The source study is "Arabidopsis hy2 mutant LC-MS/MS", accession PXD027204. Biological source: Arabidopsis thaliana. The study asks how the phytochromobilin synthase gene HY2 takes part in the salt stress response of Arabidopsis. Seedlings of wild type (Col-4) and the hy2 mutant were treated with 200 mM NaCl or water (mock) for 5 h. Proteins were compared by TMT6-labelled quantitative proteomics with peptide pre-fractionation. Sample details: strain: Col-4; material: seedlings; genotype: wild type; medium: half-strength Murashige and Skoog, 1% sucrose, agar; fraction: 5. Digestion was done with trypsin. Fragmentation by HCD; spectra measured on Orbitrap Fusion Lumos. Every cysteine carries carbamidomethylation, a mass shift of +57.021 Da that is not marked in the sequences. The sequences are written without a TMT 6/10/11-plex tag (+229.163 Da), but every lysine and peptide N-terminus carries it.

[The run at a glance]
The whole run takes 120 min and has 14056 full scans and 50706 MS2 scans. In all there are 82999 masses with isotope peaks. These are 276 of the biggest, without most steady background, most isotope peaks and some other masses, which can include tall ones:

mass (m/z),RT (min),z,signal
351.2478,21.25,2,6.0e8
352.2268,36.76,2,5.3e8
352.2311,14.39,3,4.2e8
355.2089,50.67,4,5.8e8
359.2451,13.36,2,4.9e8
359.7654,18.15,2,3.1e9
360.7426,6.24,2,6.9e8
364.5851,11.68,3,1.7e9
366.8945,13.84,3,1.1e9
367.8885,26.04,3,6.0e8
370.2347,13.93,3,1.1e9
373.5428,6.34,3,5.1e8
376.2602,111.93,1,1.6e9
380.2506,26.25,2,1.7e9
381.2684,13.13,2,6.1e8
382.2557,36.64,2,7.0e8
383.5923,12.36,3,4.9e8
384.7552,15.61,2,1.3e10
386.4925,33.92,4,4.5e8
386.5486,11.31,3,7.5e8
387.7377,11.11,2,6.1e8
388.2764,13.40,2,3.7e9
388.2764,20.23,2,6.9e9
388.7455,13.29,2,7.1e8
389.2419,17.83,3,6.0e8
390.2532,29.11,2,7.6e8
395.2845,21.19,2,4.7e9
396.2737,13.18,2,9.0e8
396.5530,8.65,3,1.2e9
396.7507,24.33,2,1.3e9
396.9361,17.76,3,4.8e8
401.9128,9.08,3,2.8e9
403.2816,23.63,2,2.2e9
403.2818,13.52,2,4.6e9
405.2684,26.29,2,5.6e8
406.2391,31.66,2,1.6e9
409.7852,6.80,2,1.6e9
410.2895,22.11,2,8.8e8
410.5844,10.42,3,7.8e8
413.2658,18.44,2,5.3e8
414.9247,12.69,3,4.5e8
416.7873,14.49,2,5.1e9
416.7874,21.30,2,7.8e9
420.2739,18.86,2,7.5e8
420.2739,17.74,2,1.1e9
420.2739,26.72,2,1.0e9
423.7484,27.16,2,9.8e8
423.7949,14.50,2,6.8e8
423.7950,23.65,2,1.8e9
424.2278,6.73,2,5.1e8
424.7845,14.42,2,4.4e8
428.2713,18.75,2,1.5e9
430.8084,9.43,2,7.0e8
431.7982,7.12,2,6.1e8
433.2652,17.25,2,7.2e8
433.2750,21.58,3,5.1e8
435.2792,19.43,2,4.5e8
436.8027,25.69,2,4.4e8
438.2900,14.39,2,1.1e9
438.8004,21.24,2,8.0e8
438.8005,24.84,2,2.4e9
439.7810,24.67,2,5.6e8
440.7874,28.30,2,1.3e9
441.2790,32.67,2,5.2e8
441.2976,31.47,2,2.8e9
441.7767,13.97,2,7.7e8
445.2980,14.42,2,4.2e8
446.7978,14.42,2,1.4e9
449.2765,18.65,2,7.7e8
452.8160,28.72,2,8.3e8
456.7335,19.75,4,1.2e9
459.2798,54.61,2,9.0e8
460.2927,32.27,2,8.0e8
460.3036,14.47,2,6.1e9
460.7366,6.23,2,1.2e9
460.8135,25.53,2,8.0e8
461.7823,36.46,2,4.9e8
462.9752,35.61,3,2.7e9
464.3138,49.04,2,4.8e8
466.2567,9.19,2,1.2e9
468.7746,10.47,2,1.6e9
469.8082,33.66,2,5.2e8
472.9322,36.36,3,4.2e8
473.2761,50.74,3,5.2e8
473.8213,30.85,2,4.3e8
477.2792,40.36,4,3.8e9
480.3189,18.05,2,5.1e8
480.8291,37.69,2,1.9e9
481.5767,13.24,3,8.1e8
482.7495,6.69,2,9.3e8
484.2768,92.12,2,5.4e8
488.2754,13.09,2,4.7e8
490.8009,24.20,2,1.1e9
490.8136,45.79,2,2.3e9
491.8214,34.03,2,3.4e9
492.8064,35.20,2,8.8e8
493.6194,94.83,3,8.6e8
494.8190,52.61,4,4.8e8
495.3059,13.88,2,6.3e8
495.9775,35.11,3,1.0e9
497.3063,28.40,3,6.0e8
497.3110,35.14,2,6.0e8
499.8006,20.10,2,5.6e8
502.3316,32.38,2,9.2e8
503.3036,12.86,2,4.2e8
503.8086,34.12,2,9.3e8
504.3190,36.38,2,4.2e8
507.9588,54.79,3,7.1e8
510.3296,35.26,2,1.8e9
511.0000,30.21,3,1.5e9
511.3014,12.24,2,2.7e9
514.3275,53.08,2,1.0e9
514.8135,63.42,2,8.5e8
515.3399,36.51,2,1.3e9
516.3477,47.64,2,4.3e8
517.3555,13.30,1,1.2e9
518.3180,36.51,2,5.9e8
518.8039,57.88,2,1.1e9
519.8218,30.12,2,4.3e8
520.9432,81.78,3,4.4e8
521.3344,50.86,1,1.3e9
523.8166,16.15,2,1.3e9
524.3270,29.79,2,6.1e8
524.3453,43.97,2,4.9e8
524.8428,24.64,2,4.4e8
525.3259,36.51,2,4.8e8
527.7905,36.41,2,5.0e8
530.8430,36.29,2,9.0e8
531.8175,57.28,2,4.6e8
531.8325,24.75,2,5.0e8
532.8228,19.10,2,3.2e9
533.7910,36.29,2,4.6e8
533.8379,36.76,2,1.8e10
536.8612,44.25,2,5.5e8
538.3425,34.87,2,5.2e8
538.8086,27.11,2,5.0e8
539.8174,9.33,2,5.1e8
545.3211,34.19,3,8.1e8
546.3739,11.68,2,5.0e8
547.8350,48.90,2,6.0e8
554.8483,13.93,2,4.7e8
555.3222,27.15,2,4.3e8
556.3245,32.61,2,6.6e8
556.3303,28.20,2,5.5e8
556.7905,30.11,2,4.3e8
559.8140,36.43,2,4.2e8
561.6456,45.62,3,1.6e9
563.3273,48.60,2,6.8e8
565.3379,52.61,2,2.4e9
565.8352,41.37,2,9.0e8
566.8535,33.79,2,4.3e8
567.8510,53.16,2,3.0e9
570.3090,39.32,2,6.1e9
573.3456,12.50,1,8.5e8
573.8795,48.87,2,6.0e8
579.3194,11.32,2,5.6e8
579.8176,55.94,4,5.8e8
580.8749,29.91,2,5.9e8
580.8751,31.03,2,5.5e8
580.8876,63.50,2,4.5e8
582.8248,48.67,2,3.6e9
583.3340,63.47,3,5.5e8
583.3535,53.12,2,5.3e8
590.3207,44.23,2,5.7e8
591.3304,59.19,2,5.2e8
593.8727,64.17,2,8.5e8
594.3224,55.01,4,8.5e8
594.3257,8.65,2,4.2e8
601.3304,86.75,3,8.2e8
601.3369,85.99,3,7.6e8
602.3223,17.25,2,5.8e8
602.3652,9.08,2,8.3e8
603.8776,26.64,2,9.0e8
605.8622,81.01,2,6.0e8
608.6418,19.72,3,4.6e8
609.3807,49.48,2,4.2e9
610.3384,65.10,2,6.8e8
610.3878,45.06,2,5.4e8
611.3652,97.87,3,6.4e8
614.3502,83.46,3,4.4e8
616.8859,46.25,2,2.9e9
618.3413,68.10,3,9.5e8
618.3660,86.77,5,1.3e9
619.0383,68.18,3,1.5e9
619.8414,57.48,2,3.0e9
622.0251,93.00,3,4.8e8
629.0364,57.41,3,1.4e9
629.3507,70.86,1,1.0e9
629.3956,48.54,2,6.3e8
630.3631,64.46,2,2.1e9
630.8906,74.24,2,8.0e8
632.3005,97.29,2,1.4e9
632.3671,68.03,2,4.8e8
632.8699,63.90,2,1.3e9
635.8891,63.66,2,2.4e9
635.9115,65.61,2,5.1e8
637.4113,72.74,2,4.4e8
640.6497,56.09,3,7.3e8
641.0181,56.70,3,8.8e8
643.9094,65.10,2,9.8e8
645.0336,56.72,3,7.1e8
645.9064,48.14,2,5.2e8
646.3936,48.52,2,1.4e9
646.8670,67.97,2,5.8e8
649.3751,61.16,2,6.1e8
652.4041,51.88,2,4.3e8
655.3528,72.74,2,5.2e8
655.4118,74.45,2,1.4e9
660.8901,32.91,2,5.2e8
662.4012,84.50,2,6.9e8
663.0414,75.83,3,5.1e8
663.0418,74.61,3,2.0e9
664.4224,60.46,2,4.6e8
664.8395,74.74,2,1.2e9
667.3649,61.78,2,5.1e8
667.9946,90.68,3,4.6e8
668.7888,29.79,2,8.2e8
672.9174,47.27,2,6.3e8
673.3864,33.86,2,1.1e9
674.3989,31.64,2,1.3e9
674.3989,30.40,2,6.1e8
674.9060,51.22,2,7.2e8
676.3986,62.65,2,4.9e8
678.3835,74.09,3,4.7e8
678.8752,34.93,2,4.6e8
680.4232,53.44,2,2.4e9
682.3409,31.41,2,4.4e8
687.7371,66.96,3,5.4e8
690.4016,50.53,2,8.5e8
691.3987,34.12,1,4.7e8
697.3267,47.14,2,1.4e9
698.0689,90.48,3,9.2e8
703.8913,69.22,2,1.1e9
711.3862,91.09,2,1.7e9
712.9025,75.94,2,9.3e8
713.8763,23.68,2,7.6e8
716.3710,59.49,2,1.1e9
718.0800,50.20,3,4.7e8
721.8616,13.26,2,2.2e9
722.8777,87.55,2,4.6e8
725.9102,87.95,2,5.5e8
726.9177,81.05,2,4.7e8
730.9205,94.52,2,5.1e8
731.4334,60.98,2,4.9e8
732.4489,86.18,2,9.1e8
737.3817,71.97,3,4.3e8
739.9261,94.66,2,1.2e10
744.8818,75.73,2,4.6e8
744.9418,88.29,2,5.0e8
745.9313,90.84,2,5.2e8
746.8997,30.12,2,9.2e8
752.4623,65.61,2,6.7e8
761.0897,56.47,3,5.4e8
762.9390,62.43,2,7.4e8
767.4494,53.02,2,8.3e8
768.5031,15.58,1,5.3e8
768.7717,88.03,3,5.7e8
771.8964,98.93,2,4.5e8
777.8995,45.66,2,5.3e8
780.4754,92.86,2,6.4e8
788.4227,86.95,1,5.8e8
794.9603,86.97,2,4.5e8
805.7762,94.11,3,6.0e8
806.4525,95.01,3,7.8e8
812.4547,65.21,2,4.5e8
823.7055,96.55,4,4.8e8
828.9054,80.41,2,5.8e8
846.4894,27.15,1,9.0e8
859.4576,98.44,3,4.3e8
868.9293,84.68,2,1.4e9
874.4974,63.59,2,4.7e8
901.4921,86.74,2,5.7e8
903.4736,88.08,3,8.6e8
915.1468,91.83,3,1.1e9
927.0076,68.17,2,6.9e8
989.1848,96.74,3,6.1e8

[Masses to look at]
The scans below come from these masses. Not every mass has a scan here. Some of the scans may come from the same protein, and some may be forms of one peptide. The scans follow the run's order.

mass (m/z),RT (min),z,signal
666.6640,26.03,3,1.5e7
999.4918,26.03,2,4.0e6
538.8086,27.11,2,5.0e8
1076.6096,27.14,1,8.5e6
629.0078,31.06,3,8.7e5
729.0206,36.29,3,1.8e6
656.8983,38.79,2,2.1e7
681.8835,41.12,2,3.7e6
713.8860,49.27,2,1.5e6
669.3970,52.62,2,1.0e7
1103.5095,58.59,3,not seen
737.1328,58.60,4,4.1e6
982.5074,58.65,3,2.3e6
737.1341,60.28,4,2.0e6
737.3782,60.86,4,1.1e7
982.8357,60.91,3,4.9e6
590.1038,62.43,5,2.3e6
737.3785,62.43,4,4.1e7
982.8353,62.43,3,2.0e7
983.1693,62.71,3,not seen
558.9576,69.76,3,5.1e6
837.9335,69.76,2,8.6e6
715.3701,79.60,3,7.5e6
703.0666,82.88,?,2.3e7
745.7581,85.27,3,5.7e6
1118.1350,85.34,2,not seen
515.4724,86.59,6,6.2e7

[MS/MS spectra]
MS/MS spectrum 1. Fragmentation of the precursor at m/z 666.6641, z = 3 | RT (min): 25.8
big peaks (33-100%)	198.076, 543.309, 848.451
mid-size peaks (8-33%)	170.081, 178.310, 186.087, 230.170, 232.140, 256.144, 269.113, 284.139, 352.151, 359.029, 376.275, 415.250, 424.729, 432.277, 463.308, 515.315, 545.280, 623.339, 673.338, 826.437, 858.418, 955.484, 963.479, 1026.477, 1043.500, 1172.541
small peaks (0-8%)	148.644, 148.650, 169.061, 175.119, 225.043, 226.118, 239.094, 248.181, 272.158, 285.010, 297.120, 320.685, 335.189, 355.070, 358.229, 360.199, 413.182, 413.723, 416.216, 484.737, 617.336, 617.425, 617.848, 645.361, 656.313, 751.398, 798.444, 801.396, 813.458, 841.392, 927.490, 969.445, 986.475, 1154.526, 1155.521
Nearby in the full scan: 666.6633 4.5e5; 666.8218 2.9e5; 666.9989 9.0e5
Explained peaks: y1+ +R = 175.119 | y2+ +G = 232.140 | y3+ +Q = 360.199 | y5+ +GQ = 545.280 | y6+ +Q = 673.338 | y7+ +Q = 801.396 | y8+ +G = 858.418 | y9+ +Q = 986.475 | y10+ +G = 1043.500 | y11+ +E = 1172.541 | b1+ +Q = 358.229 | b2+ +G = 415.250 | b3+ +Q = 543.309 | b5+ +PW = 826.437 | b6+ +E = 955.484 | y6-NH3+ = 656.313 | y8-NH3+ = 841.392 | y9-NH3+ = 969.445 | y10-NH3+ = 1026.477 | y11-H2O+ = 1154.526 | y11-NH3+ = 1155.521 | b4-NH3+ = 623.339 | a3+ = 515.315 | a5+ = 798.444 | a6+ = 927.490 | internal-GQ = 186.087 | internal-QP = 226.118 | internal-PW-CO = 256.144 | internal-PW = 284.139 | internal-PWE = 413.182 | cleaved tag = 230.170
Best hit: QGQPWEGQGQQGQQGR
Estimated probability: 0.99
Next best: nothing close

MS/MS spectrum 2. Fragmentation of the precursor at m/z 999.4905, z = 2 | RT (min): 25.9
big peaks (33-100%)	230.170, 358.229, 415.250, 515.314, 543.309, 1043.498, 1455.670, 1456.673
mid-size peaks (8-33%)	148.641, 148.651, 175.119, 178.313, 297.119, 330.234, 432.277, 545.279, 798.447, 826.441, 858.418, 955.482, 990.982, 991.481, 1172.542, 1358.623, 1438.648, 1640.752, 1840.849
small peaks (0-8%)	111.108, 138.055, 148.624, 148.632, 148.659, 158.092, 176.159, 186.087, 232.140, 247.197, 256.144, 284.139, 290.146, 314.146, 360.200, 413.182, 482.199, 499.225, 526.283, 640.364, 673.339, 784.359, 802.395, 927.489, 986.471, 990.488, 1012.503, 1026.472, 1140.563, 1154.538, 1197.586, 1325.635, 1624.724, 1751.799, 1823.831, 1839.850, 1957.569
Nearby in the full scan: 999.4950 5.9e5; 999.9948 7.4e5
Same neutral mass as scan 1, at another charge and at about the same time. Shared peaks include that scan's y2+, y3+, y5+, y6+, y8+, y9+, y10+ and y11+.
Explained peaks: y1+ +R = 175.119 | y2+ +G = 232.140 | y3+ +Q = 360.200 | y5+ +GQ = 545.279 | y6+ +Q = 673.339 | y8+ +GQ = 858.418 | y9+ +Q = 986.471 | y10+ +G = 1043.498 | y11+ +E = 1172.542 | y12+ +W = 1358.623 | y13+ +P = 1455.670 | y15+ +GQ = 1640.752 | b1+ +Q = 358.229 | b2+ +G = 415.250 | b3+ +Q = 543.309 | b4+ +P = 640.364 | b5+ +W = 826.441 | b6+ +E = 955.482 | b7+ +G = 1012.503 | b8+ +Q = 1140.563 | b9+ +G = 1197.586 | b10+ +Q = 1325.635 | y1-NH3+ = 158.092 | y10-NH3+ = 1026.472 | y11-H2O+ = 1154.538 | y13-NH3+ = 1438.648 | b3-NH3+ = 526.283 | a1+ = 330.234 | a3+ = 515.314 | a5+ = 798.447 | a6+ = 927.489 | precursor-H2O++ = 990.488 | precursor-NH3++ = 990.982 | internal-GQ = 186.087 | internal-PW-CO = 256.144 | internal-PW = 284.139 | internal-QGQ = 314.146 | internal-PWE = 413.182 | cleaved tag = 230.170 | precursor-NH3++ M+1 = 991.481 | y13+ M+1 = 1456.673
Best hit: QGQPWEGQGQQGQQGR
Estimated probability: 0.99
Next best: nothing close

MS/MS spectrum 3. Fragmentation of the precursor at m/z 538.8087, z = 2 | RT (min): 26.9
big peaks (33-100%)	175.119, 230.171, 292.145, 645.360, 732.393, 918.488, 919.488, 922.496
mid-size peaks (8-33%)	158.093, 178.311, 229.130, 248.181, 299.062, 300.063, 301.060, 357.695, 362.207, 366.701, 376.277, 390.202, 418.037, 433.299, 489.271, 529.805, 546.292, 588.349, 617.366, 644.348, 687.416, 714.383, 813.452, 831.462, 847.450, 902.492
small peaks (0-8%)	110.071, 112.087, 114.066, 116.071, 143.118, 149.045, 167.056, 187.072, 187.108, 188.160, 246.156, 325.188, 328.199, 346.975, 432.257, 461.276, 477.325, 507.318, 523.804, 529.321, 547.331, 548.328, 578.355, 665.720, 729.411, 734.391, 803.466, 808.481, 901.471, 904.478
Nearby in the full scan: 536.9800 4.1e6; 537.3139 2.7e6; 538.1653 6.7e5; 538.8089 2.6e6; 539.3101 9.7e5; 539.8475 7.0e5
Explained peaks: y1+ +R = 175.119 | y2+ +A = 246.156 | y4+ +SV = 432.257 | y6+ +GV = 588.349 | y7+ +V = 687.416 | b1+ +C = 390.202 | b2+ +V = 489.271 | b3+ +G = 546.292 | b4+ +V = 645.360 | b5+ +S = 732.393 | b6+ +V = 831.462 | b7+ +A = 902.492 | y1-NH3+ = 158.093 | y2-NH3+ = 229.130 | y3-NH3+ = 328.199 | b5-H2O+ = 714.383 | b6-H2O+ = 813.452 | a1+ = 362.207 | a2+ = 461.276 | a4+ = 617.366 | a6+ = 803.466 | precursor-H2O++ = 529.805 | internal-VS = 187.108 | Imm-R-NH3 = 112.087 | cleaved tag = 230.171
Best hit: CVGVSVAR
Estimated probability: 0.99
Next best: nothing close

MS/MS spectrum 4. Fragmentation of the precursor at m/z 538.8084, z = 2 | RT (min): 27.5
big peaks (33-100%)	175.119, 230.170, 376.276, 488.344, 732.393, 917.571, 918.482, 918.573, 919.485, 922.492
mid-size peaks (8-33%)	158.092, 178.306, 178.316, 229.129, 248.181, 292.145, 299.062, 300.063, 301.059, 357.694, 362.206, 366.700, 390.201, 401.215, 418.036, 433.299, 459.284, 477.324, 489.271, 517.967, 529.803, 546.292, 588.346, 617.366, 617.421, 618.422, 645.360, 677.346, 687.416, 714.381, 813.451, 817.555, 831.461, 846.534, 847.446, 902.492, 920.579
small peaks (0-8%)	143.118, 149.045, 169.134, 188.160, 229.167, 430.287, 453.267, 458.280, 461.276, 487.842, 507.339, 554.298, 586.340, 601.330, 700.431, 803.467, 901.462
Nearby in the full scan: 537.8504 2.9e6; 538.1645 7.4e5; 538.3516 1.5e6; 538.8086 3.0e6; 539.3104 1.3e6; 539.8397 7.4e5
The same precursor as scan 3. Recurring here: scan 3's b3+, b4+, b5+, b6+, b7+, y1+, y6+ and y7+.
Explained peaks: y1+ +R = 175.119 | y6+ = 588.346 | y7+ +V = 687.416 | b1+ +C = 390.201 | b2+ +V = 489.271 | b3+ +G = 546.292 | b4+ +V = 645.360 | b5+ +S = 732.393 | b6+ +V = 831.461 | b7+ +A = 902.492 | y1-NH3+ = 158.092 | y2-NH3+ = 229.129 | b5-H2O+ = 714.381 | b6-H2O+ = 813.451 | a1+ = 362.206 | a2+ = 461.276 | a4+ = 617.366 | a6+ = 803.467 | precursor-H2O++ = 529.803 | cleaved tag = 230.170
Best hit: CVGVSVAR
Estimated probability: 0.99
Next best: nothing close

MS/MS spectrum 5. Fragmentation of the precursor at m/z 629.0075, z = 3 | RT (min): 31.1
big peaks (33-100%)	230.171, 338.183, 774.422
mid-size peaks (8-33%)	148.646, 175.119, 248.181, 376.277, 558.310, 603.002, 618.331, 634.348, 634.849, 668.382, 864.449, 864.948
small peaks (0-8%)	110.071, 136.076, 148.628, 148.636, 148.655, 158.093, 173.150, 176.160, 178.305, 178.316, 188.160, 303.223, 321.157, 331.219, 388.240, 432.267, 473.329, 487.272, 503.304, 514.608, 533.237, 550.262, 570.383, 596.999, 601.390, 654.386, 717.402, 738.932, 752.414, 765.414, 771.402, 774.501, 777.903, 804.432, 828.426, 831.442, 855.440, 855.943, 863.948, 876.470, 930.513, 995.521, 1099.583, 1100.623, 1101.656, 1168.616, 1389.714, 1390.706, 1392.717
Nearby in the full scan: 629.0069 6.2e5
Explained peaks: y1+ +R = 175.119 | y2+ +Y = 338.183 | y4+ +PD = 550.262 | y8+ = 1168.616 | y9++ +V = 634.348 | y12++ +TAD = 777.903 | b1+ +T = 331.219 | b2+ +T = 432.267 | b3+ +A = 503.304 | b4+ +D = 618.331 | b5+ +V = 717.402 | b6+ +S = 804.432 | b9++ +SSK = 668.382 | b11++ +PD = 774.422 | y1-NH3+ = 158.093 | y2-NH3+ = 321.157 | y4-NH3+ = 533.237 | b11-H2O++ = 765.414 | a1+ = 303.223 | Imm-Y = 136.076 | cleaved tag = 230.171 | y9++ M+1 = 634.849
Best hit: TTADVSSSKPDYR
Estimated probability: 0.99
Next best: nothing close

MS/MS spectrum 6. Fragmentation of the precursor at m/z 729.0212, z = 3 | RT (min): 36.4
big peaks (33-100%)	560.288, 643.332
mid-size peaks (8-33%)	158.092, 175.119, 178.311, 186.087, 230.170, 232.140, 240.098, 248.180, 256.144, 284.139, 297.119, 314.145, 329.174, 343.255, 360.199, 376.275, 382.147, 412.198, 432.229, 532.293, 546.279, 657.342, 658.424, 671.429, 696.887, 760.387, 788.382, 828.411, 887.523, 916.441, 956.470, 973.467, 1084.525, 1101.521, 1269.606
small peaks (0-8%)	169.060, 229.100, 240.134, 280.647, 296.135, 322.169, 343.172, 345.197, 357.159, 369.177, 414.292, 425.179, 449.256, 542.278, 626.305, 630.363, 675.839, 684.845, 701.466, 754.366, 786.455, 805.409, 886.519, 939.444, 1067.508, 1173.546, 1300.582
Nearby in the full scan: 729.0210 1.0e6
Explained peaks: y1+ +R = 175.119 | y2+ +G = 232.140 | y3+ +Q = 360.199 | y4+ +W = 546.279 | y5+ +P = 643.332 | y5++ = 322.169 | y7+ +GQ = 828.411 | y8+ +Q = 956.470 | y9+ +Q = 1084.525 | y11+ +GQ = 1269.606 | b1+ +D = 345.197 | b2+ +S = 432.229 | b3+ +Q = 560.288 | b4+ +P = 657.342 | b5+ +M = 788.382 | b6+ +Q = 916.441 | b7+ +G = 973.467 | b8+ +Q = 1101.521 | y1-NH3+ = 158.092 | y3-NH3+ = 343.172 | y5-NH3+ = 626.305 | y6-NH3+ = 754.366 | y8-NH3+ = 939.444 | y9-NH3+ = 1067.508 | b3-H2O+ = 542.278 | a3+ = 532.293 | a5+ = 760.387 | internal-QG = 186.087 | internal-PM = 229.100 | internal-PW-CO = 256.144 | internal-PW = 284.139 | internal-QGQ = 314.145 | internal-QPM = 357.159 | internal-QPW = 412.198 | cleaved tag = 230.170
Best hit: DSQPMQGQQQGQPWQGR
Estimated probability: 0.99
Next best: nothing close

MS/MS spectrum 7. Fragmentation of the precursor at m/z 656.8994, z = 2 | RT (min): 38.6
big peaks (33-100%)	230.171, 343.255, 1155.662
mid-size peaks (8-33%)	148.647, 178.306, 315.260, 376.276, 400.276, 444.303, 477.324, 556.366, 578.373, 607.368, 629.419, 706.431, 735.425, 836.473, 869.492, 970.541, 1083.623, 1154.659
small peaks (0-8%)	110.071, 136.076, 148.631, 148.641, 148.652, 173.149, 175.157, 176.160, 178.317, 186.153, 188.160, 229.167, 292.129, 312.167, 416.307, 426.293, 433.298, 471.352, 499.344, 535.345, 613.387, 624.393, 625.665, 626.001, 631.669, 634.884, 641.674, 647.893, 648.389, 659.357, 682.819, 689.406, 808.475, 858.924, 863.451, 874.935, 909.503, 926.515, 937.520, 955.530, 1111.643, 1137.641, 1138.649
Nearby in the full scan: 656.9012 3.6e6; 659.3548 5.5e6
Explained peaks: y1+ +K = 376.276 | y2+ +T = 477.324 | y3+ +T = 578.373 | y4+ +Q = 706.431 | y5+ +Y = 869.492 | y6+ +T = 970.541 | b1+ +L = 343.255 | b2+ +T = 444.303 | b3+ +Y = 607.368 | b4+ +Q = 735.425 | b5+ +T = 836.473 | b6+ +T = 937.520 | y4-NH3+ = 689.406 | b2-H2O+ = 426.293 | a1+ = 315.260 | a2+ = 416.307 | a5+ = 808.475 | precursor-H2O++ = 647.893 | precursor-NH3++ = 648.389 | internal-YQ = 292.129 | Imm-Y = 136.076 | cleaved tag = 230.171
Best hit: LTYQTTK
Estimated probability: 0.99
Next best: nothing close

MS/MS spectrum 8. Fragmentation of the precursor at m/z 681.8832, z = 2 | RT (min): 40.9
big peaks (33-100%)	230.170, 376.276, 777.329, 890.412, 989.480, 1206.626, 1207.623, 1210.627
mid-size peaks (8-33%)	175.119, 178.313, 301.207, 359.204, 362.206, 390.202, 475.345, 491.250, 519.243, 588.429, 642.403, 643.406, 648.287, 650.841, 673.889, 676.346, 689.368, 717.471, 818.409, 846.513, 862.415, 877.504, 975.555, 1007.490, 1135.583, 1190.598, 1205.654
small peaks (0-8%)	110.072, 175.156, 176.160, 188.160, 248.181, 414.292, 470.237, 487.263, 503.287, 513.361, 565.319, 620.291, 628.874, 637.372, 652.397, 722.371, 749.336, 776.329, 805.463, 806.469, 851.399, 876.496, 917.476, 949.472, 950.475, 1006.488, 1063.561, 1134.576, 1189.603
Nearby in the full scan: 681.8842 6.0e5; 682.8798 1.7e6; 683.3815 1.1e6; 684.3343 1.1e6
Explained peaks: y1+ +R = 175.119 | y4+ +PSQ = 487.263 | y8+ = 949.472 | b1+ +A = 301.207 | b2+ +I = 414.292 | b3+ +V = 513.361 | b4+ +E = 642.403 | b5+ +Y = 805.463 | b6+ +A = 876.496 | y4-NH3+ = 470.237 | cleaved tag = 230.170
Best hit: AIVEYAPSQR
Estimated probability: 0.90
Next best: nothing close
Probably mixed in: CEEELVK/2 at m/z 682.88, with y1+ = 376.276 | y2+ = 475.345 | b2+ = 519.243 | y3+ = 588.429 | b3+ = 648.287 | y4+ = 717.471 | b4+ = 777.329 | y5+ = 846.513 | b5+ = 890.412 | y6+ = 975.555 | b6+ = 989.480

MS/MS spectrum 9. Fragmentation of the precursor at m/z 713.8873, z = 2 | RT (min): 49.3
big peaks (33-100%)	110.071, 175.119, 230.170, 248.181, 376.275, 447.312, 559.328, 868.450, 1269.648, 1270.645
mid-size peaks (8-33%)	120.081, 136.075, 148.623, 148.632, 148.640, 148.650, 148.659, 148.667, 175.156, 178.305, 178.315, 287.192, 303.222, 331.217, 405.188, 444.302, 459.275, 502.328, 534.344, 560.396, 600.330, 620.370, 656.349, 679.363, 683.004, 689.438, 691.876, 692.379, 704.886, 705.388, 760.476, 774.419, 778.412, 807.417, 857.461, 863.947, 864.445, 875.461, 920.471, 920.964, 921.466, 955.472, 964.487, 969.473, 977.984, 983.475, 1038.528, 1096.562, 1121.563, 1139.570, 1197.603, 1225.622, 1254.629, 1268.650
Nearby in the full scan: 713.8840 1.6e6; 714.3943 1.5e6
Explained peaks: y1+ +R = 175.119 | y7+ = 868.450 | y8+ +D = 983.475 | y9+ +L = 1096.562 | b1+ +T = 331.217 | b2+ +L = 444.302 | b3+ +D = 559.328 | b5+ +SQ = 774.419 | b6+ +T = 875.461 | b7+ +Y = 1038.528 | b8+ +T = 1139.570 | b6-H2O+ = 857.461 | b8-H2O+ = 1121.563 | a1+ = 303.222 | precursor-H2O++ = 704.886 | Imm-Y = 136.075 | cleaved tag = 230.170 | precursor-H2O++ M+1 = 705.388
Best hit: TLDSQTYTLR
Estimated probability: 0.90
Next best: nothing close

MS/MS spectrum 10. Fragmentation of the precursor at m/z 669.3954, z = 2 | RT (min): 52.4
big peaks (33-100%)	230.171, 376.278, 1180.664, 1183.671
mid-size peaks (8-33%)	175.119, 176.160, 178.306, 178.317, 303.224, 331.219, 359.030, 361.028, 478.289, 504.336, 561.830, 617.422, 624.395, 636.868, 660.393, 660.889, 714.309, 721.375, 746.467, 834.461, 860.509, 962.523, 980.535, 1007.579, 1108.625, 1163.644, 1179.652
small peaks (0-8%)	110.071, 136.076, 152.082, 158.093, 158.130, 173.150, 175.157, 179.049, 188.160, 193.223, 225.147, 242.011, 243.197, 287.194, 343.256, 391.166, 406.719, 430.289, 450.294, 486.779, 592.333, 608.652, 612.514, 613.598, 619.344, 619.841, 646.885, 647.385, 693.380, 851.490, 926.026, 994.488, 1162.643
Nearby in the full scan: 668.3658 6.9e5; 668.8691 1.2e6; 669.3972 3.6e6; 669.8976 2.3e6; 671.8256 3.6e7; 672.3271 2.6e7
Explained peaks: y1+ +K = 376.278 | y2+ +Q = 504.336 | y3+ +L = 617.422 | y4+ +E = 746.467 | y5+ +N = 860.509 | y6+ +F = 1007.579 | b1+ +T = 331.219 | b2+ +F = 478.289 | b3+ +N = 592.333 | b4+ +E = 721.375 | b5+ +L = 834.461 | b6+ +Q = 962.523 | a1+ = 303.224 | a2+ = 450.294 | a4+ = 693.380 | precursor-H2O++ = 660.393 | precursor-NH3++ = 660.889 | internal-FNE = 391.166 | cleaved tag = 230.171
Best hit: TFNELQK
Estimated probability: 0.99
Next best: nothing close

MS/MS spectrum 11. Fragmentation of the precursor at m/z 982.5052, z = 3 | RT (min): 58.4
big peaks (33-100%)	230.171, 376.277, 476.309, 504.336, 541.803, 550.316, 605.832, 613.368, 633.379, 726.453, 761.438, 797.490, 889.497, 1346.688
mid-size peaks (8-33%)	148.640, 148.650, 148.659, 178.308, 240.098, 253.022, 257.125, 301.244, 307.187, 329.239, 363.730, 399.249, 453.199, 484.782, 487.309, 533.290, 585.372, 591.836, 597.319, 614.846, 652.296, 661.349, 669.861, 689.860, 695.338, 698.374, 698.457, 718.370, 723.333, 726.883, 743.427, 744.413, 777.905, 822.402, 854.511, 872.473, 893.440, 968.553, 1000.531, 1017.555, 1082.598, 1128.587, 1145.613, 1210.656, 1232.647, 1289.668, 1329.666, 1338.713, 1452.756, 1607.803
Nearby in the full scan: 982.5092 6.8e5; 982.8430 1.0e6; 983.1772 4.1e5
Explained peaks: y1+ +K = 376.277 | y2+ +Q = 504.336 | y3+ +E = 633.379 | y4+ +Q = 761.438 | y5+ +Q = 889.497 | y6+ +Q = 1017.555 | y7+ +Q = 1145.613 | y8+ +S = 1232.647 | y9+ +G = 1289.668 | y10+ +G = 1346.688 | y13+ +GGF = 1607.803 | b1+ +V = 329.239 | b2+ +F = 476.309 | b3+ +H = 613.368 | b3++ = 307.187 | b4+ +L = 726.453 | b4++ = 363.730 | b5+ +A = 797.490 | b5++ = 399.249 | b6+ +G = 854.511 | b7+ +N = 968.553 | b7++ = 484.782 | b8+ +N = 1082.598 | b8++ = 541.803 | b9+ +Q = 1210.656 | b9++ = 605.832 | b10+ +Q = 1338.713 | b10++ = 669.861 | b11++ +G = 698.374 | b12+ +G = 1452.756 | b12++ = 726.883 | y2-NH3+ = 487.309 | y4-H2O+ = 743.427 | y4-NH3+ = 744.413 | y5-NH3+ = 872.473 | y6-NH3+ = 1000.531 | y7-NH3+ = 1128.587 | y10-NH3+ = 1329.666 | b8-NH3++ = 533.290 | b9-NH3++ = 597.319 | b10-NH3++ = 661.349 | b11-NH3++ = 689.860 | b12-NH3++ = 718.370 | a1+ = 301.244 | a3+ = 585.372 | a4+ = 698.457 | internal-QQ = 257.125 | cleaved tag = 230.171
Best hit: VFHLAGNNQQGGFGGSQQQQEQK
Estimated probability: 0.99
Next best: nothing close

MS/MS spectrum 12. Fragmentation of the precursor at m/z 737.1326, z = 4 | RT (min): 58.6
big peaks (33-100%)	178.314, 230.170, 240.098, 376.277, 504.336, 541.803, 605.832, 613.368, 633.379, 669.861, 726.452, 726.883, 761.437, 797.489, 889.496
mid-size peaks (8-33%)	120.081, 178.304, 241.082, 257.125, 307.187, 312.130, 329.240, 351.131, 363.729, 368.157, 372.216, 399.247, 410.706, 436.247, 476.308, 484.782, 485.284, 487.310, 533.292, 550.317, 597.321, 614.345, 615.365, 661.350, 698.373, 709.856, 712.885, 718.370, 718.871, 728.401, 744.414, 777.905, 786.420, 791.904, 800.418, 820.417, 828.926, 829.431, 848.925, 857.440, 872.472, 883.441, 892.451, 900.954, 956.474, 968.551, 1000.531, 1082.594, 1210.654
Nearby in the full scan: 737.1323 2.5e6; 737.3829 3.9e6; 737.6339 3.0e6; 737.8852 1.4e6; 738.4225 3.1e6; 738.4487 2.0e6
The same neutral mass as scan 11, in a different charge state and at about the same time. The peaks in common include that scan's b10++, b11++, b12++, y1+, y2+, y3+, y4+ and y5+.
Explained peaks: y1+ +K = 376.277 | y2+ +Q = 504.336 | y3+ +E = 633.379 | y4+ +Q = 761.437 | y5+ +Q = 889.496 | b1+ +V = 329.240 | b2+ +F = 476.308 | b3+ +H = 613.368 | b3++ = 307.187 | b4+ +L = 726.452 | b4++ = 363.729 | b5+ +A = 797.489 | b5++ = 399.247 | b7+ +GN = 968.551 | b7++ = 484.782 | b8+ +N = 1082.594 | b8++ = 541.803 | b9+ +Q = 1210.654 | b9++ = 605.832 | b10++ +Q = 669.861 | b11++ +G = 698.373 | b12++ +G = 726.883 | b13++ +F = 800.418 | b14++ +G = 828.926 | b15++ +G = 857.440 | b16++ +S = 900.954 | y2-NH3+ = 487.310 | y3-H2O+ = 615.365 | y4-NH3+ = 744.414 | y4-H2O++ = 372.216 | y5-NH3+ = 872.472 | y5-H2O++ = 436.247 | y6-NH3+ = 1000.531 | b8-NH3++ = 533.292 | b9-NH3++ = 597.321 | b10-NH3++ = 661.350 | b12-NH3++ = 718.370 | b13-NH3++ = 791.904 | b14-NH3++ = 820.417 | b15-NH3++ = 848.925 | b17-NH3++ = 956.474 | internal-QQ = 257.125 | Imm-F = 120.081 | cleaved tag = 230.170 | b7++ M+1 = 485.284 | b12-NH3++ M+1 = 718.871 | b14++ M+1 = 829.431
Best hit: VFHLAGNNQQGGFGGSQQQQEQK
Estimated probability: 0.99
Next best: nothing close

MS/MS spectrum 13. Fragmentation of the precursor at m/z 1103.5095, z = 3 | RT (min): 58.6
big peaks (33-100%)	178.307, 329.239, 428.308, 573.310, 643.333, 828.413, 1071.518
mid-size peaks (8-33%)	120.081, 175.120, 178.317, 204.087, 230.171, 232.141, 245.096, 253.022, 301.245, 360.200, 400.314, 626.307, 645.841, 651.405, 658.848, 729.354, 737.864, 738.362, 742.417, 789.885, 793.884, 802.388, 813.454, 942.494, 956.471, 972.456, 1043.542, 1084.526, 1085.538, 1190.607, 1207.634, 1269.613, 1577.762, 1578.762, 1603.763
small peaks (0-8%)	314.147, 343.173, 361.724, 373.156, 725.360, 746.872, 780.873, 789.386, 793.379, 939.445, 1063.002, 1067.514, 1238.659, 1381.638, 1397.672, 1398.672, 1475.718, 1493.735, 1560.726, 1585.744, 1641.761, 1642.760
Compared with scan 6, the neutral mass is about 1123.46 Da heavier. The peaks in common include that scan's y1+, y2+, y3+, y5+, y7+, y8+, y9+ and y11+.
Explained peaks: y1+ +R = 175.120 | y2+ +G = 232.141 | y3+ +Q = 360.200 | y5+ +PW = 643.333 | y7+ +GQ = 828.413 | y8+ +Q = 956.471 | y9+ +Q = 1084.526 | y11+ +GQ = 1269.613 | y12+ +Q = 1397.672 | y14+ +PM[Oxidation] = 1641.761 | b1+ +V = 329.239 | b2+ +V = 428.308 | b5+ +PGC = 742.417 | b6+ +A = 813.454 | b7+ +E = 942.494 | b8+ +T = 1043.542 | b9+ +F = 1190.607 | y3-NH3+ = 343.173 | y5-NH3+ = 626.307 | y8-NH3+ = 939.445 | y9-NH3+ = 1067.514 | y14-CH4SO+ = 1577.762 | b13-CH4SO+ = 1603.763 | a1+ = 301.245 | a2+ = 400.314 | internal-PM[Oxidation] = 245.096 | internal-QGQ = 314.147 | internal-QPM[Oxidation] = 373.156 | Imm-F = 120.081 | cleaved tag = 230.171 | y9+ M+1 = 1085.538 | y12+ M+1 = 1398.672 | y14-CH4SO+ M+1 = 1578.762 | y14+ M+1 = 1642.760
Best hit: VVPGCAETFM[Oxidation]DSQPM[Oxidation]QGQQQGQPWQGR
Estimated probability: 0.99
Next best: nothing close

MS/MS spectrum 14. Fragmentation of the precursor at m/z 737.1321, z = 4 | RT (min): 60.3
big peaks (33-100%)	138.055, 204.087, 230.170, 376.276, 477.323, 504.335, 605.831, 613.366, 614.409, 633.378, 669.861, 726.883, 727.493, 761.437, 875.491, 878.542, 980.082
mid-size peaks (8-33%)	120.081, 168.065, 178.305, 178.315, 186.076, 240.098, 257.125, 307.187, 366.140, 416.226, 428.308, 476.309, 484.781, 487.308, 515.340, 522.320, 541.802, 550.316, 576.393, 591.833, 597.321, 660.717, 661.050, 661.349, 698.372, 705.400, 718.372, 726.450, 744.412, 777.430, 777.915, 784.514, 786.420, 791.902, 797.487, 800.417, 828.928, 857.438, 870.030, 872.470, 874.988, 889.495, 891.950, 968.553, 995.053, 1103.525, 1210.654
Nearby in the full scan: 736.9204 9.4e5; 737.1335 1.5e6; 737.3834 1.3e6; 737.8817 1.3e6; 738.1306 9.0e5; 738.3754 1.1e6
The same precursor as scan 12, but 2 min later. The peaks in common include scan 12's b13++, b14++, b15++, y1+, y2+, y3+, y4+ and y5+.
Explained peaks: y1+ +K = 376.276 | y2+ +Q = 504.335 | y3+ +E = 633.378 | y4+ +Q = 761.437 | y5+ +Q = 889.495 | b2+ +VF = 476.309 | b3+ +H = 613.366 | b3++ = 307.187 | b4+ +L = 726.450 | b5+ +A = 797.487 | b7+ +GN = 968.553 | b7++ = 484.781 | b8++ +N = 541.802 | b9+ +Q = 1210.654 | b9++ = 605.831 | b10++ +Q = 669.861 | b11++ +G = 698.372 | b12++ +G = 726.883 | b13++ +F = 800.417 | b14++ +G = 828.928 | b15++ +G = 857.438 | y2-NH3+ = 487.308 | y4-NH3+ = 744.412 | y5-NH3+ = 872.470 | b9-NH3++ = 597.321 | b10-NH3++ = 661.349 | b12-NH3++ = 718.372 | b13-NH3++ = 791.902 | b16-H2O++ = 891.950 | internal-QQ = 257.125 | Imm-F = 120.081 | cleaved tag = 230.170
Best hit: VFHLAGNNQQGGFGGSQQQQEQK
Estimated probability: 0.99
Next best: nothing close

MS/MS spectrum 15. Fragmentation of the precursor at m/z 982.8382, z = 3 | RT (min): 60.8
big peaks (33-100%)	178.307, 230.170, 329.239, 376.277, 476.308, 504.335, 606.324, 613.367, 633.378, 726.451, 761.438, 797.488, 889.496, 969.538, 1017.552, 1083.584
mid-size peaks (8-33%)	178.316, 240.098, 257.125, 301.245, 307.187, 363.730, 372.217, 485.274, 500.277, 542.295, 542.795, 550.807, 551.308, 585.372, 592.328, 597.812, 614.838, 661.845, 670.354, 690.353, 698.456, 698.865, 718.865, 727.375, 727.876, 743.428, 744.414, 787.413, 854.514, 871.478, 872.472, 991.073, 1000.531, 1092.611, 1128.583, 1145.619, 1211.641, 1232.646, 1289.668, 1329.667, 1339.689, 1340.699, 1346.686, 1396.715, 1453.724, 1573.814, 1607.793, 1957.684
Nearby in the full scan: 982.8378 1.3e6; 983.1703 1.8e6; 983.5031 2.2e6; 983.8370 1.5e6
Relative to scan 12, the neutral mass is about 0.99 Da heavier. Recurring here: scan 12's b4+, b4++, b5+, y1+, y2+, y3+, y4+ and y5+. Shifted by that mass, divided by the ion's charge: scan 12's b7+ to 969.538, b7++ to 485.274, b8+ to 1083.584, b8++ to 542.295, b9+ to 1211.641.
Explained peaks: y1+ +K = 376.277 | y2+ +Q = 504.335 | y3+ +E = 633.378 | y4+ +Q = 761.438 | y5+ +Q = 889.496 | y6+ +Q = 1017.552 | y7+ +Q = 1145.619 | y8+ +S = 1232.646 | y9+ +G = 1289.668 | y10+ +G = 1346.686 | y13+ +GGF = 1607.793 | b1+ +V = 329.239 | b2+ +F = 476.308 | b3+ +H = 613.367 | b3++ = 307.187 | b4+ +L = 726.451 | b4++ = 363.730 | b5+ +A = 797.488 | b6+ +G = 854.514 | b7+ +N[Deamidated] = 969.538 | b7++ = 485.274 | b8+ +N = 1083.584 | b8++ = 542.295 | b9+ +Q = 1211.641 | b9++ = 606.324 | b10+ +Q = 1339.689 | b10++ = 670.354 | b11+ +G = 1396.715 | b11++ = 698.865 | b12++ +G = 727.375 | y4-H2O+ = 743.428 | y4-NH3+ = 744.414 | y4-H2O++ = 372.217 | y5-H2O+ = 871.478 | y5-NH3+ = 872.472 | y6-NH3+ = 1000.531 | y6-H2O++ = 500.277 | y7-NH3+ = 1128.583 | y10-NH3+ = 1329.667 | b9-NH3++ = 597.812 | b10-NH3++ = 661.845 | b11-NH3++ = 690.353 | b12-NH3++ = 718.865 | a1+ = 301.245 | a3+ = 585.372 | a4+ = 698.456 | internal-QQ = 257.125 | cleaved tag = 230.170 | b8++ M+1 = 542.795 | b12++ M+1 = 727.876 | b10+ M+1 = 1340.699
Best hit: VFHLAGN[Deamidated]NQQGGFGGSQQQQEQK
Estimated probability: 0.99
Next best: nothing close

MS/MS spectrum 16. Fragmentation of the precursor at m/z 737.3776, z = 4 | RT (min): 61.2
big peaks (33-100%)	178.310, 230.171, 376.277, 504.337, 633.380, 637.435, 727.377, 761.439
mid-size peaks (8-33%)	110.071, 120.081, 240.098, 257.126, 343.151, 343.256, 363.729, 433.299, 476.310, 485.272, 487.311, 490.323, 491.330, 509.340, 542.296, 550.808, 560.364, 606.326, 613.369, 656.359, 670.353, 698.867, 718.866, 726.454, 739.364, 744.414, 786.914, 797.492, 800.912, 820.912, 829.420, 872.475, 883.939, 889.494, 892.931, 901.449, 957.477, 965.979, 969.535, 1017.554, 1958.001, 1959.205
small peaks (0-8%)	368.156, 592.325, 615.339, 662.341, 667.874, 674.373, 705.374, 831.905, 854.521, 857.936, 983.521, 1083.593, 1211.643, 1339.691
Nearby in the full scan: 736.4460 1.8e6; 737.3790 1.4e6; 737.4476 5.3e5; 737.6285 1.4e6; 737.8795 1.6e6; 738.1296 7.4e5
Same neutral mass as scan 15, at another charge and at about the same time. Recurring here: that scan's b11++, b12++, y1+, y2+, y3+, y4+, y5+ and y6+.
Explained peaks: y1+ +K = 376.277 | y2+ +Q = 504.337 | y3+ +E = 633.380 | y4+ +Q = 761.439 | y5+ +Q = 889.494 | y6+ +Q = 1017.554 | b2+ +VF = 476.310 | b3+ +H = 613.369 | b4+ +L = 726.454 | b4++ = 363.729 | b5+ +A = 797.492 | b6+ +G = 854.521 | b7+ +N[Deamidated] = 969.535 | b7++ = 485.272 | b8+ +N = 1083.593 | b8++ = 542.296 | b9+ +Q = 1211.643 | b9++ = 606.326 | b10+ +Q = 1339.691 | b10++ = 670.353 | b11++ +G = 698.867 | b12++ +G = 727.377 | b13++ +F = 800.912 | b14++ +G = 829.420 | b15++ +G = 857.936 | b16++ +S = 901.449 | y2-NH3+ = 487.311 | y4-NH3+ = 744.414 | y5-NH3+ = 872.475 | b12-NH3++ = 718.866 | b14-NH3++ = 820.912 | b16-NH3++ = 892.931 | internal-QQ = 257.126 | Imm-H = 110.071 | Imm-F = 120.081 | cleaved tag = 230.171
Best hit: VFHLAGN[Deamidated]NQQGGFGGSQQQQEQK
Estimated probability: 0.98
Next best: nothing close

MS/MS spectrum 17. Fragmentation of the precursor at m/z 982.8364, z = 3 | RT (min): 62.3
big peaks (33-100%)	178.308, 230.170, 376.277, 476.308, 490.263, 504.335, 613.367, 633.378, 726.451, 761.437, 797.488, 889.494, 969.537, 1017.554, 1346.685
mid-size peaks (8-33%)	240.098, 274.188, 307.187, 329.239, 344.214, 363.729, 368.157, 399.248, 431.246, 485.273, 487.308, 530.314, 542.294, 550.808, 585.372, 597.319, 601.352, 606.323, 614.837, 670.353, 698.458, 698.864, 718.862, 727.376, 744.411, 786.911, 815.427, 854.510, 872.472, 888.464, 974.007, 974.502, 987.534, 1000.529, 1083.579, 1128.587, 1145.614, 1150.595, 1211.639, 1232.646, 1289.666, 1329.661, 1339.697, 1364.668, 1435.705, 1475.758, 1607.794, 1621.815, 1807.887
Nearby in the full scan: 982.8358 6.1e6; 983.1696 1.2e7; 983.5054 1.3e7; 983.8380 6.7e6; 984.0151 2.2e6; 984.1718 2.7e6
Same precursor as scan 15, but 2 min later. Recurring here: that scan's y4+, y5+, y6+, y7+, y8+, y9+, y10+ and y13+.
Explained peaks: y1+ +K = 376.277 | y2+ +Q = 504.335 | y3+ +E = 633.378 | y4+ +Q = 761.437 | y5+ +Q = 889.494 | y6+ +Q = 1017.554 | y7+ +Q = 1145.614 | y8+ +S = 1232.646 | y9+ +G = 1289.666 | y10+ +G = 1346.685 | y13+ +GGF = 1607.794 | b1+ +V = 329.239 | b2+ +F = 476.308 | b3+ +H = 613.367 | b3++ = 307.187 | b4+ +L = 726.451 | b4++ = 363.729 | b5+ +A = 797.488 | b5++ = 399.248 | b6+ +G = 854.510 | b7+ +N[Deamidated] = 969.537 | b7++ = 485.273 | b8+ +N = 1083.579 | b8++ = 542.294 | b9+ +Q = 1211.639 | b9++ = 606.323 | b10+ +Q = 1339.697 | b10++ = 670.353 | b11++ +G = 698.864 | b12++ +G = 727.376 | y2-NH3+ = 487.308 | y4-NH3+ = 744.411 | y5-NH3+ = 872.472 | y6-NH3+ = 1000.529 | y7-NH3+ = 1128.587 | y10-NH3+ = 1329.661 | y11-H2O+ = 1475.758 | b9-H2O++ = 597.319 | b12-NH3++ = 718.862 | a3+ = 585.372 | a4+ = 698.458 | cleaved tag = 230.170
Best hit: VFHLAGN[Deamidated]NQQGGFGGSQQQQEQK
Estimated probability: 0.99
Next best: nothing close

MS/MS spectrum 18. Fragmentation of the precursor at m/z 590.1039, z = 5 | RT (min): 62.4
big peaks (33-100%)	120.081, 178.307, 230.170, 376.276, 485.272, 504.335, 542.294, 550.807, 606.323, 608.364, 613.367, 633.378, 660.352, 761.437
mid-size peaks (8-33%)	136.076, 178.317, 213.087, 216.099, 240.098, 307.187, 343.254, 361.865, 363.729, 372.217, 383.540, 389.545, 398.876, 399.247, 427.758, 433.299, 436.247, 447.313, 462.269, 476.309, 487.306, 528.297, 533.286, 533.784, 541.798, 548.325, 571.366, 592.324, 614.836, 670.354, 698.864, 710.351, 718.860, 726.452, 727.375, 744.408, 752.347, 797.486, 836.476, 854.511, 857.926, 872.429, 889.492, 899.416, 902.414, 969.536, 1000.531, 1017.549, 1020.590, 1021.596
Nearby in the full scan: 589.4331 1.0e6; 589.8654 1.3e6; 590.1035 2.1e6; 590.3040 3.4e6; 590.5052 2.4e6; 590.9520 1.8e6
The same neutral mass as scan 16, in a different charge state. The peaks in common include that scan's b12++, b15++, y1+, y2+, y3+, y4+, y5+ and y6+.
Explained peaks: y1+ +K = 376.276 | y2+ +Q = 504.335 | y3+ +E = 633.378 | y4+ +Q = 761.437 | y5+ +Q = 889.492 | y6+ +Q = 1017.549 | b2+ +VF = 476.309 | b3+ +H = 613.367 | b3++ = 307.187 | b4+ +L = 726.452 | b4++ = 363.729 | b5+ +A = 797.486 | b5++ = 399.247 | b6+ +G = 854.511 | b6++ = 427.758 | b7+ +N[Deamidated] = 969.536 | b7++ = 485.272 | b8++ +N = 542.294 | b9++ +Q = 606.323 | b10++ +Q = 670.354 | b11++ +G = 698.864 | b12++ +G = 727.375 | b15++ +FGG = 857.926 | y2-NH3+ = 487.306 | y4-NH3+ = 744.408 | y4-H2O++ = 372.217 | y5-H2O++ = 436.247 | y6-NH3+ = 1000.531 | b8-H2O++ = 533.286 | b8-NH3++ = 533.784 | b12-NH3++ = 718.860 | internal-SQ = 216.099 | Imm-F = 120.081 | cleaved tag = 230.170
Best hit: VFHLAGN[Deamidated]NQQGGFGGSQQQQEQK
Estimated probability: 0.98
Next best: nothing close

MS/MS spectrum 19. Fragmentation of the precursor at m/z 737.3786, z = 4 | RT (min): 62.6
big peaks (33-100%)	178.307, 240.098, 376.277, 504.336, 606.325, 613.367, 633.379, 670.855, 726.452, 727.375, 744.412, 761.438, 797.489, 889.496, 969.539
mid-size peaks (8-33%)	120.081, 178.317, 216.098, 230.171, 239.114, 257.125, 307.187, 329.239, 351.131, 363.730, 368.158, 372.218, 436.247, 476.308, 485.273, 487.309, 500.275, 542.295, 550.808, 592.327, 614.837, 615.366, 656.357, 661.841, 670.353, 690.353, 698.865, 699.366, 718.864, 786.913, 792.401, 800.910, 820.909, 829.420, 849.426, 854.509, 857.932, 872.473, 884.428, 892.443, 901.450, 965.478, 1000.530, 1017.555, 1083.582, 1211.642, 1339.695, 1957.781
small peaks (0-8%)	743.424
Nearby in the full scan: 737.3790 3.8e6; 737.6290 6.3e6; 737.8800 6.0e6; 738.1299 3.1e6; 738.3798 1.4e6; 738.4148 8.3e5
Same neutral mass as scan 17, at another charge and at about the same time. Shared peaks include scan 17's b11++, b12++, y1+, y2+, y3+, y4+, y5+ and y6+.
Explained peaks: y1+ +K = 376.277 | y2+ +Q = 504.336 | y3+ +E = 633.379 | y4+ +Q = 761.438 | y5+ +Q = 889.496 | y6+ +Q = 1017.555 | b1+ +V = 329.239 | b2+ +F = 476.308 | b3+ +H = 613.367 | b3++ = 307.187 | b4+ +L = 726.452 | b4++ = 363.730 | b5+ +A = 797.489 | b6+ +G = 854.509 | b7+ +N[Deamidated] = 969.539 | b7++ = 485.273 | b8+ +N = 1083.582 | b8++ = 542.295 | b9+ +Q = 1211.642 | b9++ = 606.325 | b10+ +Q = 1339.695 | b10++ = 670.353 | b11++ +G = 698.865 | b12++ +G = 727.375 | b13++ +F = 800.910 | b14++ +G = 829.420 | b15++ +G = 857.932 | b16++ +S = 901.450 | b17++ +Q = 965.478 | y2-NH3+ = 487.309 | y3-H2O+ = 615.366 | y4-H2O+ = 743.424 | y4-NH3+ = 744.412 | y4-H2O++ = 372.218 | y5-NH3+ = 872.473 | y5-H2O++ = 436.247 | y6-NH3+ = 1000.530 | y6-H2O++ = 500.275 | b10-NH3++ = 661.841 | b11-NH3++ = 690.353 | b12-NH3++ = 718.864 | b13-NH3++ = 792.401 | b14-NH3++ = 820.909 | b15-NH3++ = 849.426 | b16-H2O++ = 892.443 | internal-SQ = 216.098 | internal-QQ = 257.125 | Imm-F = 120.081 | cleaved tag = 230.171 | b10++ M+1 = 670.855 | b11++ M+1 = 699.366
Best hit: VFHLAGN[Deamidated]NQQGGFGGSQQQQEQK
Estimated probability: 0.98
Next best: nothing close

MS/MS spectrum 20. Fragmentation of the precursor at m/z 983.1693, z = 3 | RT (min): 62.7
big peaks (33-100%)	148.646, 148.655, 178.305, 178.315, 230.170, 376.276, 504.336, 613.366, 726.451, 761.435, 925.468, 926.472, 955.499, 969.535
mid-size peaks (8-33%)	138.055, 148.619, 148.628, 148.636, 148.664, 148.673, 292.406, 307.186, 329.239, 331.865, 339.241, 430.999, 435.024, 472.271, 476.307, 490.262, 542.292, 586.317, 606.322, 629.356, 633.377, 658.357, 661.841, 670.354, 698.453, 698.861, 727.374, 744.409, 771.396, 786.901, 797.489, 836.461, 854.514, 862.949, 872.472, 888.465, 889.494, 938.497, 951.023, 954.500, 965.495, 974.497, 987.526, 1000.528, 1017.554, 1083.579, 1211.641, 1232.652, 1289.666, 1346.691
Explained peaks: y1+ +K = 376.276 | y2+ +Q = 504.336 | y3+ +E = 633.377 | y4+ +Q = 761.435 | y5+ +Q = 889.494 | y6+ +Q = 1017.554 | y8+ +SQ = 1232.652 | y9+ +G = 1289.666 | y10+ +G = 1346.691 | b1+ +V = 329.239 | b2+ +F = 476.307 | b3+ +H = 613.366 | b3++ = 307.186 | b4+ +L = 726.451 | b5+ +A = 797.489 | b6+ +G = 854.514 | b7+ +N[Deamidated] = 969.535 | b8+ +N = 1083.579 | b8++ = 542.292 | b9+ +Q = 1211.641 | b9++ = 606.322 | b10++ +Q = 670.354 | b11++ +G = 698.861 | b12++ +G = 727.374 | y4-NH3+ = 744.409 | y5-NH3+ = 872.472 | y6-NH3+ = 1000.528 | b10-NH3++ = 661.841 | a4+ = 698.453 | cleaved tag = 230.170
Best hit: VFHLAGN[Deamidated]NQQGGFGGSQQQQEQK via the M+1 peak
Estimated probability: 0.85
Next best: VFHLAGNN[Deamidated]QQGGFGGSQQQQEQK via the M+1 peak (0.05)

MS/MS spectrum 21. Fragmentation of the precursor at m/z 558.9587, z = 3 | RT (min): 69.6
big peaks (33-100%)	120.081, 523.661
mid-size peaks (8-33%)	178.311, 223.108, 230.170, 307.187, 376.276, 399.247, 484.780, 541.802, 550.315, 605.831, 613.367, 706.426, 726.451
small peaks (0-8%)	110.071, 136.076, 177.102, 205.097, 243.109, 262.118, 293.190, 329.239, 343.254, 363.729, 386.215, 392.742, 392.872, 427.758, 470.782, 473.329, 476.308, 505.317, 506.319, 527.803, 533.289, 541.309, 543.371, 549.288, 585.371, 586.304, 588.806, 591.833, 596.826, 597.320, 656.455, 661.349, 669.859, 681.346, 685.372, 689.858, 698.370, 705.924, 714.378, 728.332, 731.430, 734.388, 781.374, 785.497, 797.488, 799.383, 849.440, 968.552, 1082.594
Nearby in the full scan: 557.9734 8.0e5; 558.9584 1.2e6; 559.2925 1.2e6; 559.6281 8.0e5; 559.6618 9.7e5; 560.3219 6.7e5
Compared with scan 11, the neutral mass is about 1270.64 Da lighter. Recurring here: scan 11's b5++, b7+, b7++, b8+, b8++, b9++, b10++ and b11++.
Explained peaks: y2+ +FG = 223.108 | b1+ +V = 329.239 | b2+ +F = 476.308 | b3+ +H = 613.367 | b3++ = 307.187 | b4+ +L = 726.451 | b4++ = 363.729 | b5+ +A = 797.488 | b5++ = 399.247 | b6++ +G = 427.758 | b7+ +N = 968.552 | b7++ = 484.780 | b8+ +N = 1082.594 | b8++ = 541.802 | b9++ +Q = 605.831 | b10++ +Q = 669.859 | b11++ +G = 698.370 | y2-H2O+ = 205.097 | y3-H2O+ = 262.118 | b8-NH3++ = 533.289 | b9-H2O++ = 596.826 | b9-NH3++ = 597.320 | b10-NH3++ = 661.349 | b11-NH3++ = 689.858 | a3+ = 585.371 | internal-NQ = 243.109 | Imm-H = 110.071 | Imm-F = 120.081 | cleaved tag = 230.170
Best hit: VFHLAGNNQQGGFG
Estimated probability: 0.99
Next best: nothing close

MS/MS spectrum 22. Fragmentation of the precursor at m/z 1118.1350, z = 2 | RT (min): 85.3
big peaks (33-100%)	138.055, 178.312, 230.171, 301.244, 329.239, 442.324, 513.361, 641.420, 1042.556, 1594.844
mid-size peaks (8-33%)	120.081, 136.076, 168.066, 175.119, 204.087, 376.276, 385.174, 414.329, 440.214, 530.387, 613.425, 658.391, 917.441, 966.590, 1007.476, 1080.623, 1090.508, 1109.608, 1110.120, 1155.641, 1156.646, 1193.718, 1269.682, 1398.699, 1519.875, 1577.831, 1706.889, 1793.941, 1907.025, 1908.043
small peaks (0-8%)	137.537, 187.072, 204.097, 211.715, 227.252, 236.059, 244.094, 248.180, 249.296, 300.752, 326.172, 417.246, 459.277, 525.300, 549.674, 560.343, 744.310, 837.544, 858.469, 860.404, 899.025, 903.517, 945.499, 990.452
Explained peaks: y1+ +R = 175.119 | y3+ +LE = 417.246 | y5+ +IQ = 658.391 | y7+ +AE = 858.469 | y8+ +S = 945.499 | y9+ +P = 1042.556 | y10+ +L = 1155.641 | y11+ +N = 1269.682 | y14+ +PVE = 1594.844 | y16+ +AQ = 1793.941 | y17+ +I = 1907.025 | b1+ +V = 329.239 | b2+ +I = 442.324 | b3+ +A = 513.361 | b4+ +Q = 641.420 | b6+ +PV = 837.544 | b7+ +E = 966.590 | b8+ +N = 1080.623 | b9+ +L = 1193.718 | y14-NH3+ = 1577.831 | a1+ = 301.244 | a2+ = 414.329 | a4+ = 613.425 | internal-EN = 244.094 | internal-PVE = 326.172 | internal-PSAE = 385.174 | internal-PVEN = 440.214 | cleaved tag = 230.171 | y10+ M+1 = 1156.646 | y17+ M+1 = 1908.043
Best hit: VIAQPVENLPSAEIQLER
Estimated probability: 0.99
Next best: nothing close

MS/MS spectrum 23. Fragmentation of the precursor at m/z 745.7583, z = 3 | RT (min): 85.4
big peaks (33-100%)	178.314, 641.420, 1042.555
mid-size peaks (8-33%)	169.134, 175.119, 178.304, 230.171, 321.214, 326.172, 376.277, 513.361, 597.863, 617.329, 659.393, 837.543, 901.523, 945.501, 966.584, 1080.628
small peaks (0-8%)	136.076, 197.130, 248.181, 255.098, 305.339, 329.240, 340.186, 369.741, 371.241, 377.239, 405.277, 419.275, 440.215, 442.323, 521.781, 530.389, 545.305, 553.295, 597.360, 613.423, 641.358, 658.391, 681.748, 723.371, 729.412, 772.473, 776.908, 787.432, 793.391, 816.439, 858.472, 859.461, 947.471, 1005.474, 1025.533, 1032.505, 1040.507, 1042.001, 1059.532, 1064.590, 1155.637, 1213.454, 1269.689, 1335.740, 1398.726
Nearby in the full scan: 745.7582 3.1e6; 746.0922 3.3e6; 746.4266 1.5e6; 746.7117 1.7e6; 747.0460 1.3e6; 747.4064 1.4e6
The same neutral mass as scan 22, in a different charge state and at about the same time. Shared peaks include scan 22's b8+, y1+, y5+, y7+, y8+, y9+, y10+ and y11+.
Explained peaks: y1+ +R = 175.119 | y4+ +QLE = 545.305 | y5+ +I = 658.391 | y6+ +E = 787.432 | y7+ +A = 858.472 | y8+ +S = 945.501 | y9+ +P = 1042.555 | y9++ = 521.781 | y10+ +L = 1155.637 | y11+ +N = 1269.689 | y12+ +E = 1398.726 | b1+ +V = 329.240 | b2+ +I = 442.323 | b3+ +A = 513.361 | b4+ +Q = 641.420 | b6+ +PV = 837.543 | b7+ +E = 966.584 | b8+ +N = 1080.628 | y5-NH3+ = 641.358 | y9-NH3+ = 1025.533 | a4+ = 613.423 | internal-PV-CO = 169.134 | internal-PV = 197.130 | internal-PVE = 326.172 | internal-PVEN = 440.215 | internal-PVENL = 553.295 | cleaved tag = 230.171
Best hit: VIAQPVENLPSAEIQLER
Estimated probability: 0.99
Next best: nothing close

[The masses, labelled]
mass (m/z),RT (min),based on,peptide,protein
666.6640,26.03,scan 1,QGQPWEGQGQQGQQGR,CRC
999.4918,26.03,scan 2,QGQPWEGQGQQGQQGR,CRC
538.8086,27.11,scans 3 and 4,CVGVSVAR,CRC
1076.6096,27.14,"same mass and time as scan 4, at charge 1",CVGVSVAR,CRC
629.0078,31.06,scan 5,TTADVSSSKPDYR,UPF3
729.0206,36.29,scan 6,DSQPMQGQQQGQPWQGR,CRC
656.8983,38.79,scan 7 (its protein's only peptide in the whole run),LTYQTTK,RPL34B (rests on one peptide)
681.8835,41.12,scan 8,AIVEYAPSQR,UPF3
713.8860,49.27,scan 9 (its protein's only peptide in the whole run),TLDSQTYTLR,Ubiquitin-like domain-containing protein (A0A5S9Y728) (rests on one peptide)
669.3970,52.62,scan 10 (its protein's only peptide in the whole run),TFNELQK,CBSX2 (rests on one peptide)
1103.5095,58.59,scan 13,VVPGCAETFM[Oxidation]DSQPM[Oxidation]QGQQQGQPWQGR,CRC
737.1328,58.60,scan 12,VFHLAGNNQQGGFGGSQQQQEQK,CRC
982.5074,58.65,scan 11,VFHLAGNNQQGGFGGSQQQQEQK,CRC
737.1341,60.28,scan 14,VFHLAGNNQQGGFGGSQQQQEQK,CRC
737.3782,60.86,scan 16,VFHLAGN[Deamidated]NQQGGFGGSQQQQEQK,CRC
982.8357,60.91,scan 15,VFHLAGN[Deamidated]NQQGGFGGSQQQQEQK,CRC
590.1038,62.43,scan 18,VFHLAGN[Deamidated]NQQGGFGGSQQQQEQK,CRC
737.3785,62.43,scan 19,VFHLAGN[Deamidated]NQQGGFGGSQQQQEQK,CRC
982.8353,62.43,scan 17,VFHLAGN[Deamidated]NQQGGFGGSQQQQEQK,CRC
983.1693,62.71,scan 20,VFHLAGN[Deamidated]NQQGGFGGSQQQQEQK via the M+1 peak,CRC
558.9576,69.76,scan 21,VFHLAGNNQQGGFG,CRC
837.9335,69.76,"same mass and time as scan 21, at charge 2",VFHLAGNNQQGGFG,CRC
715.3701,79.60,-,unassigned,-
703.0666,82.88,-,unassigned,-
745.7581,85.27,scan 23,VIAQPVENLPSAEIQLER,UPF3
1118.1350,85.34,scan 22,VIAQPVENLPSAEIQLER,UPF3
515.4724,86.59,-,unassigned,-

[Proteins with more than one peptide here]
- Scans 1, 2, 3, 4, 6, 11, 12, 13, 14, 15, 16, 17, 18, 19, 20 and 21: 6 peptides of 12S seed storage protein CRC (CRC, Q96318). These scans cover residues 70-77, 109-135, 139-154 and 244-266 of its 524 residues.
- Scans 5, 8, 22 and 23: 3 peptides of Regulator of nonsense transcripts UPF3 (UPF3, Q9FVW4). These scans cover residues 88-97, 124-141 and 221-233 of its 482 residues.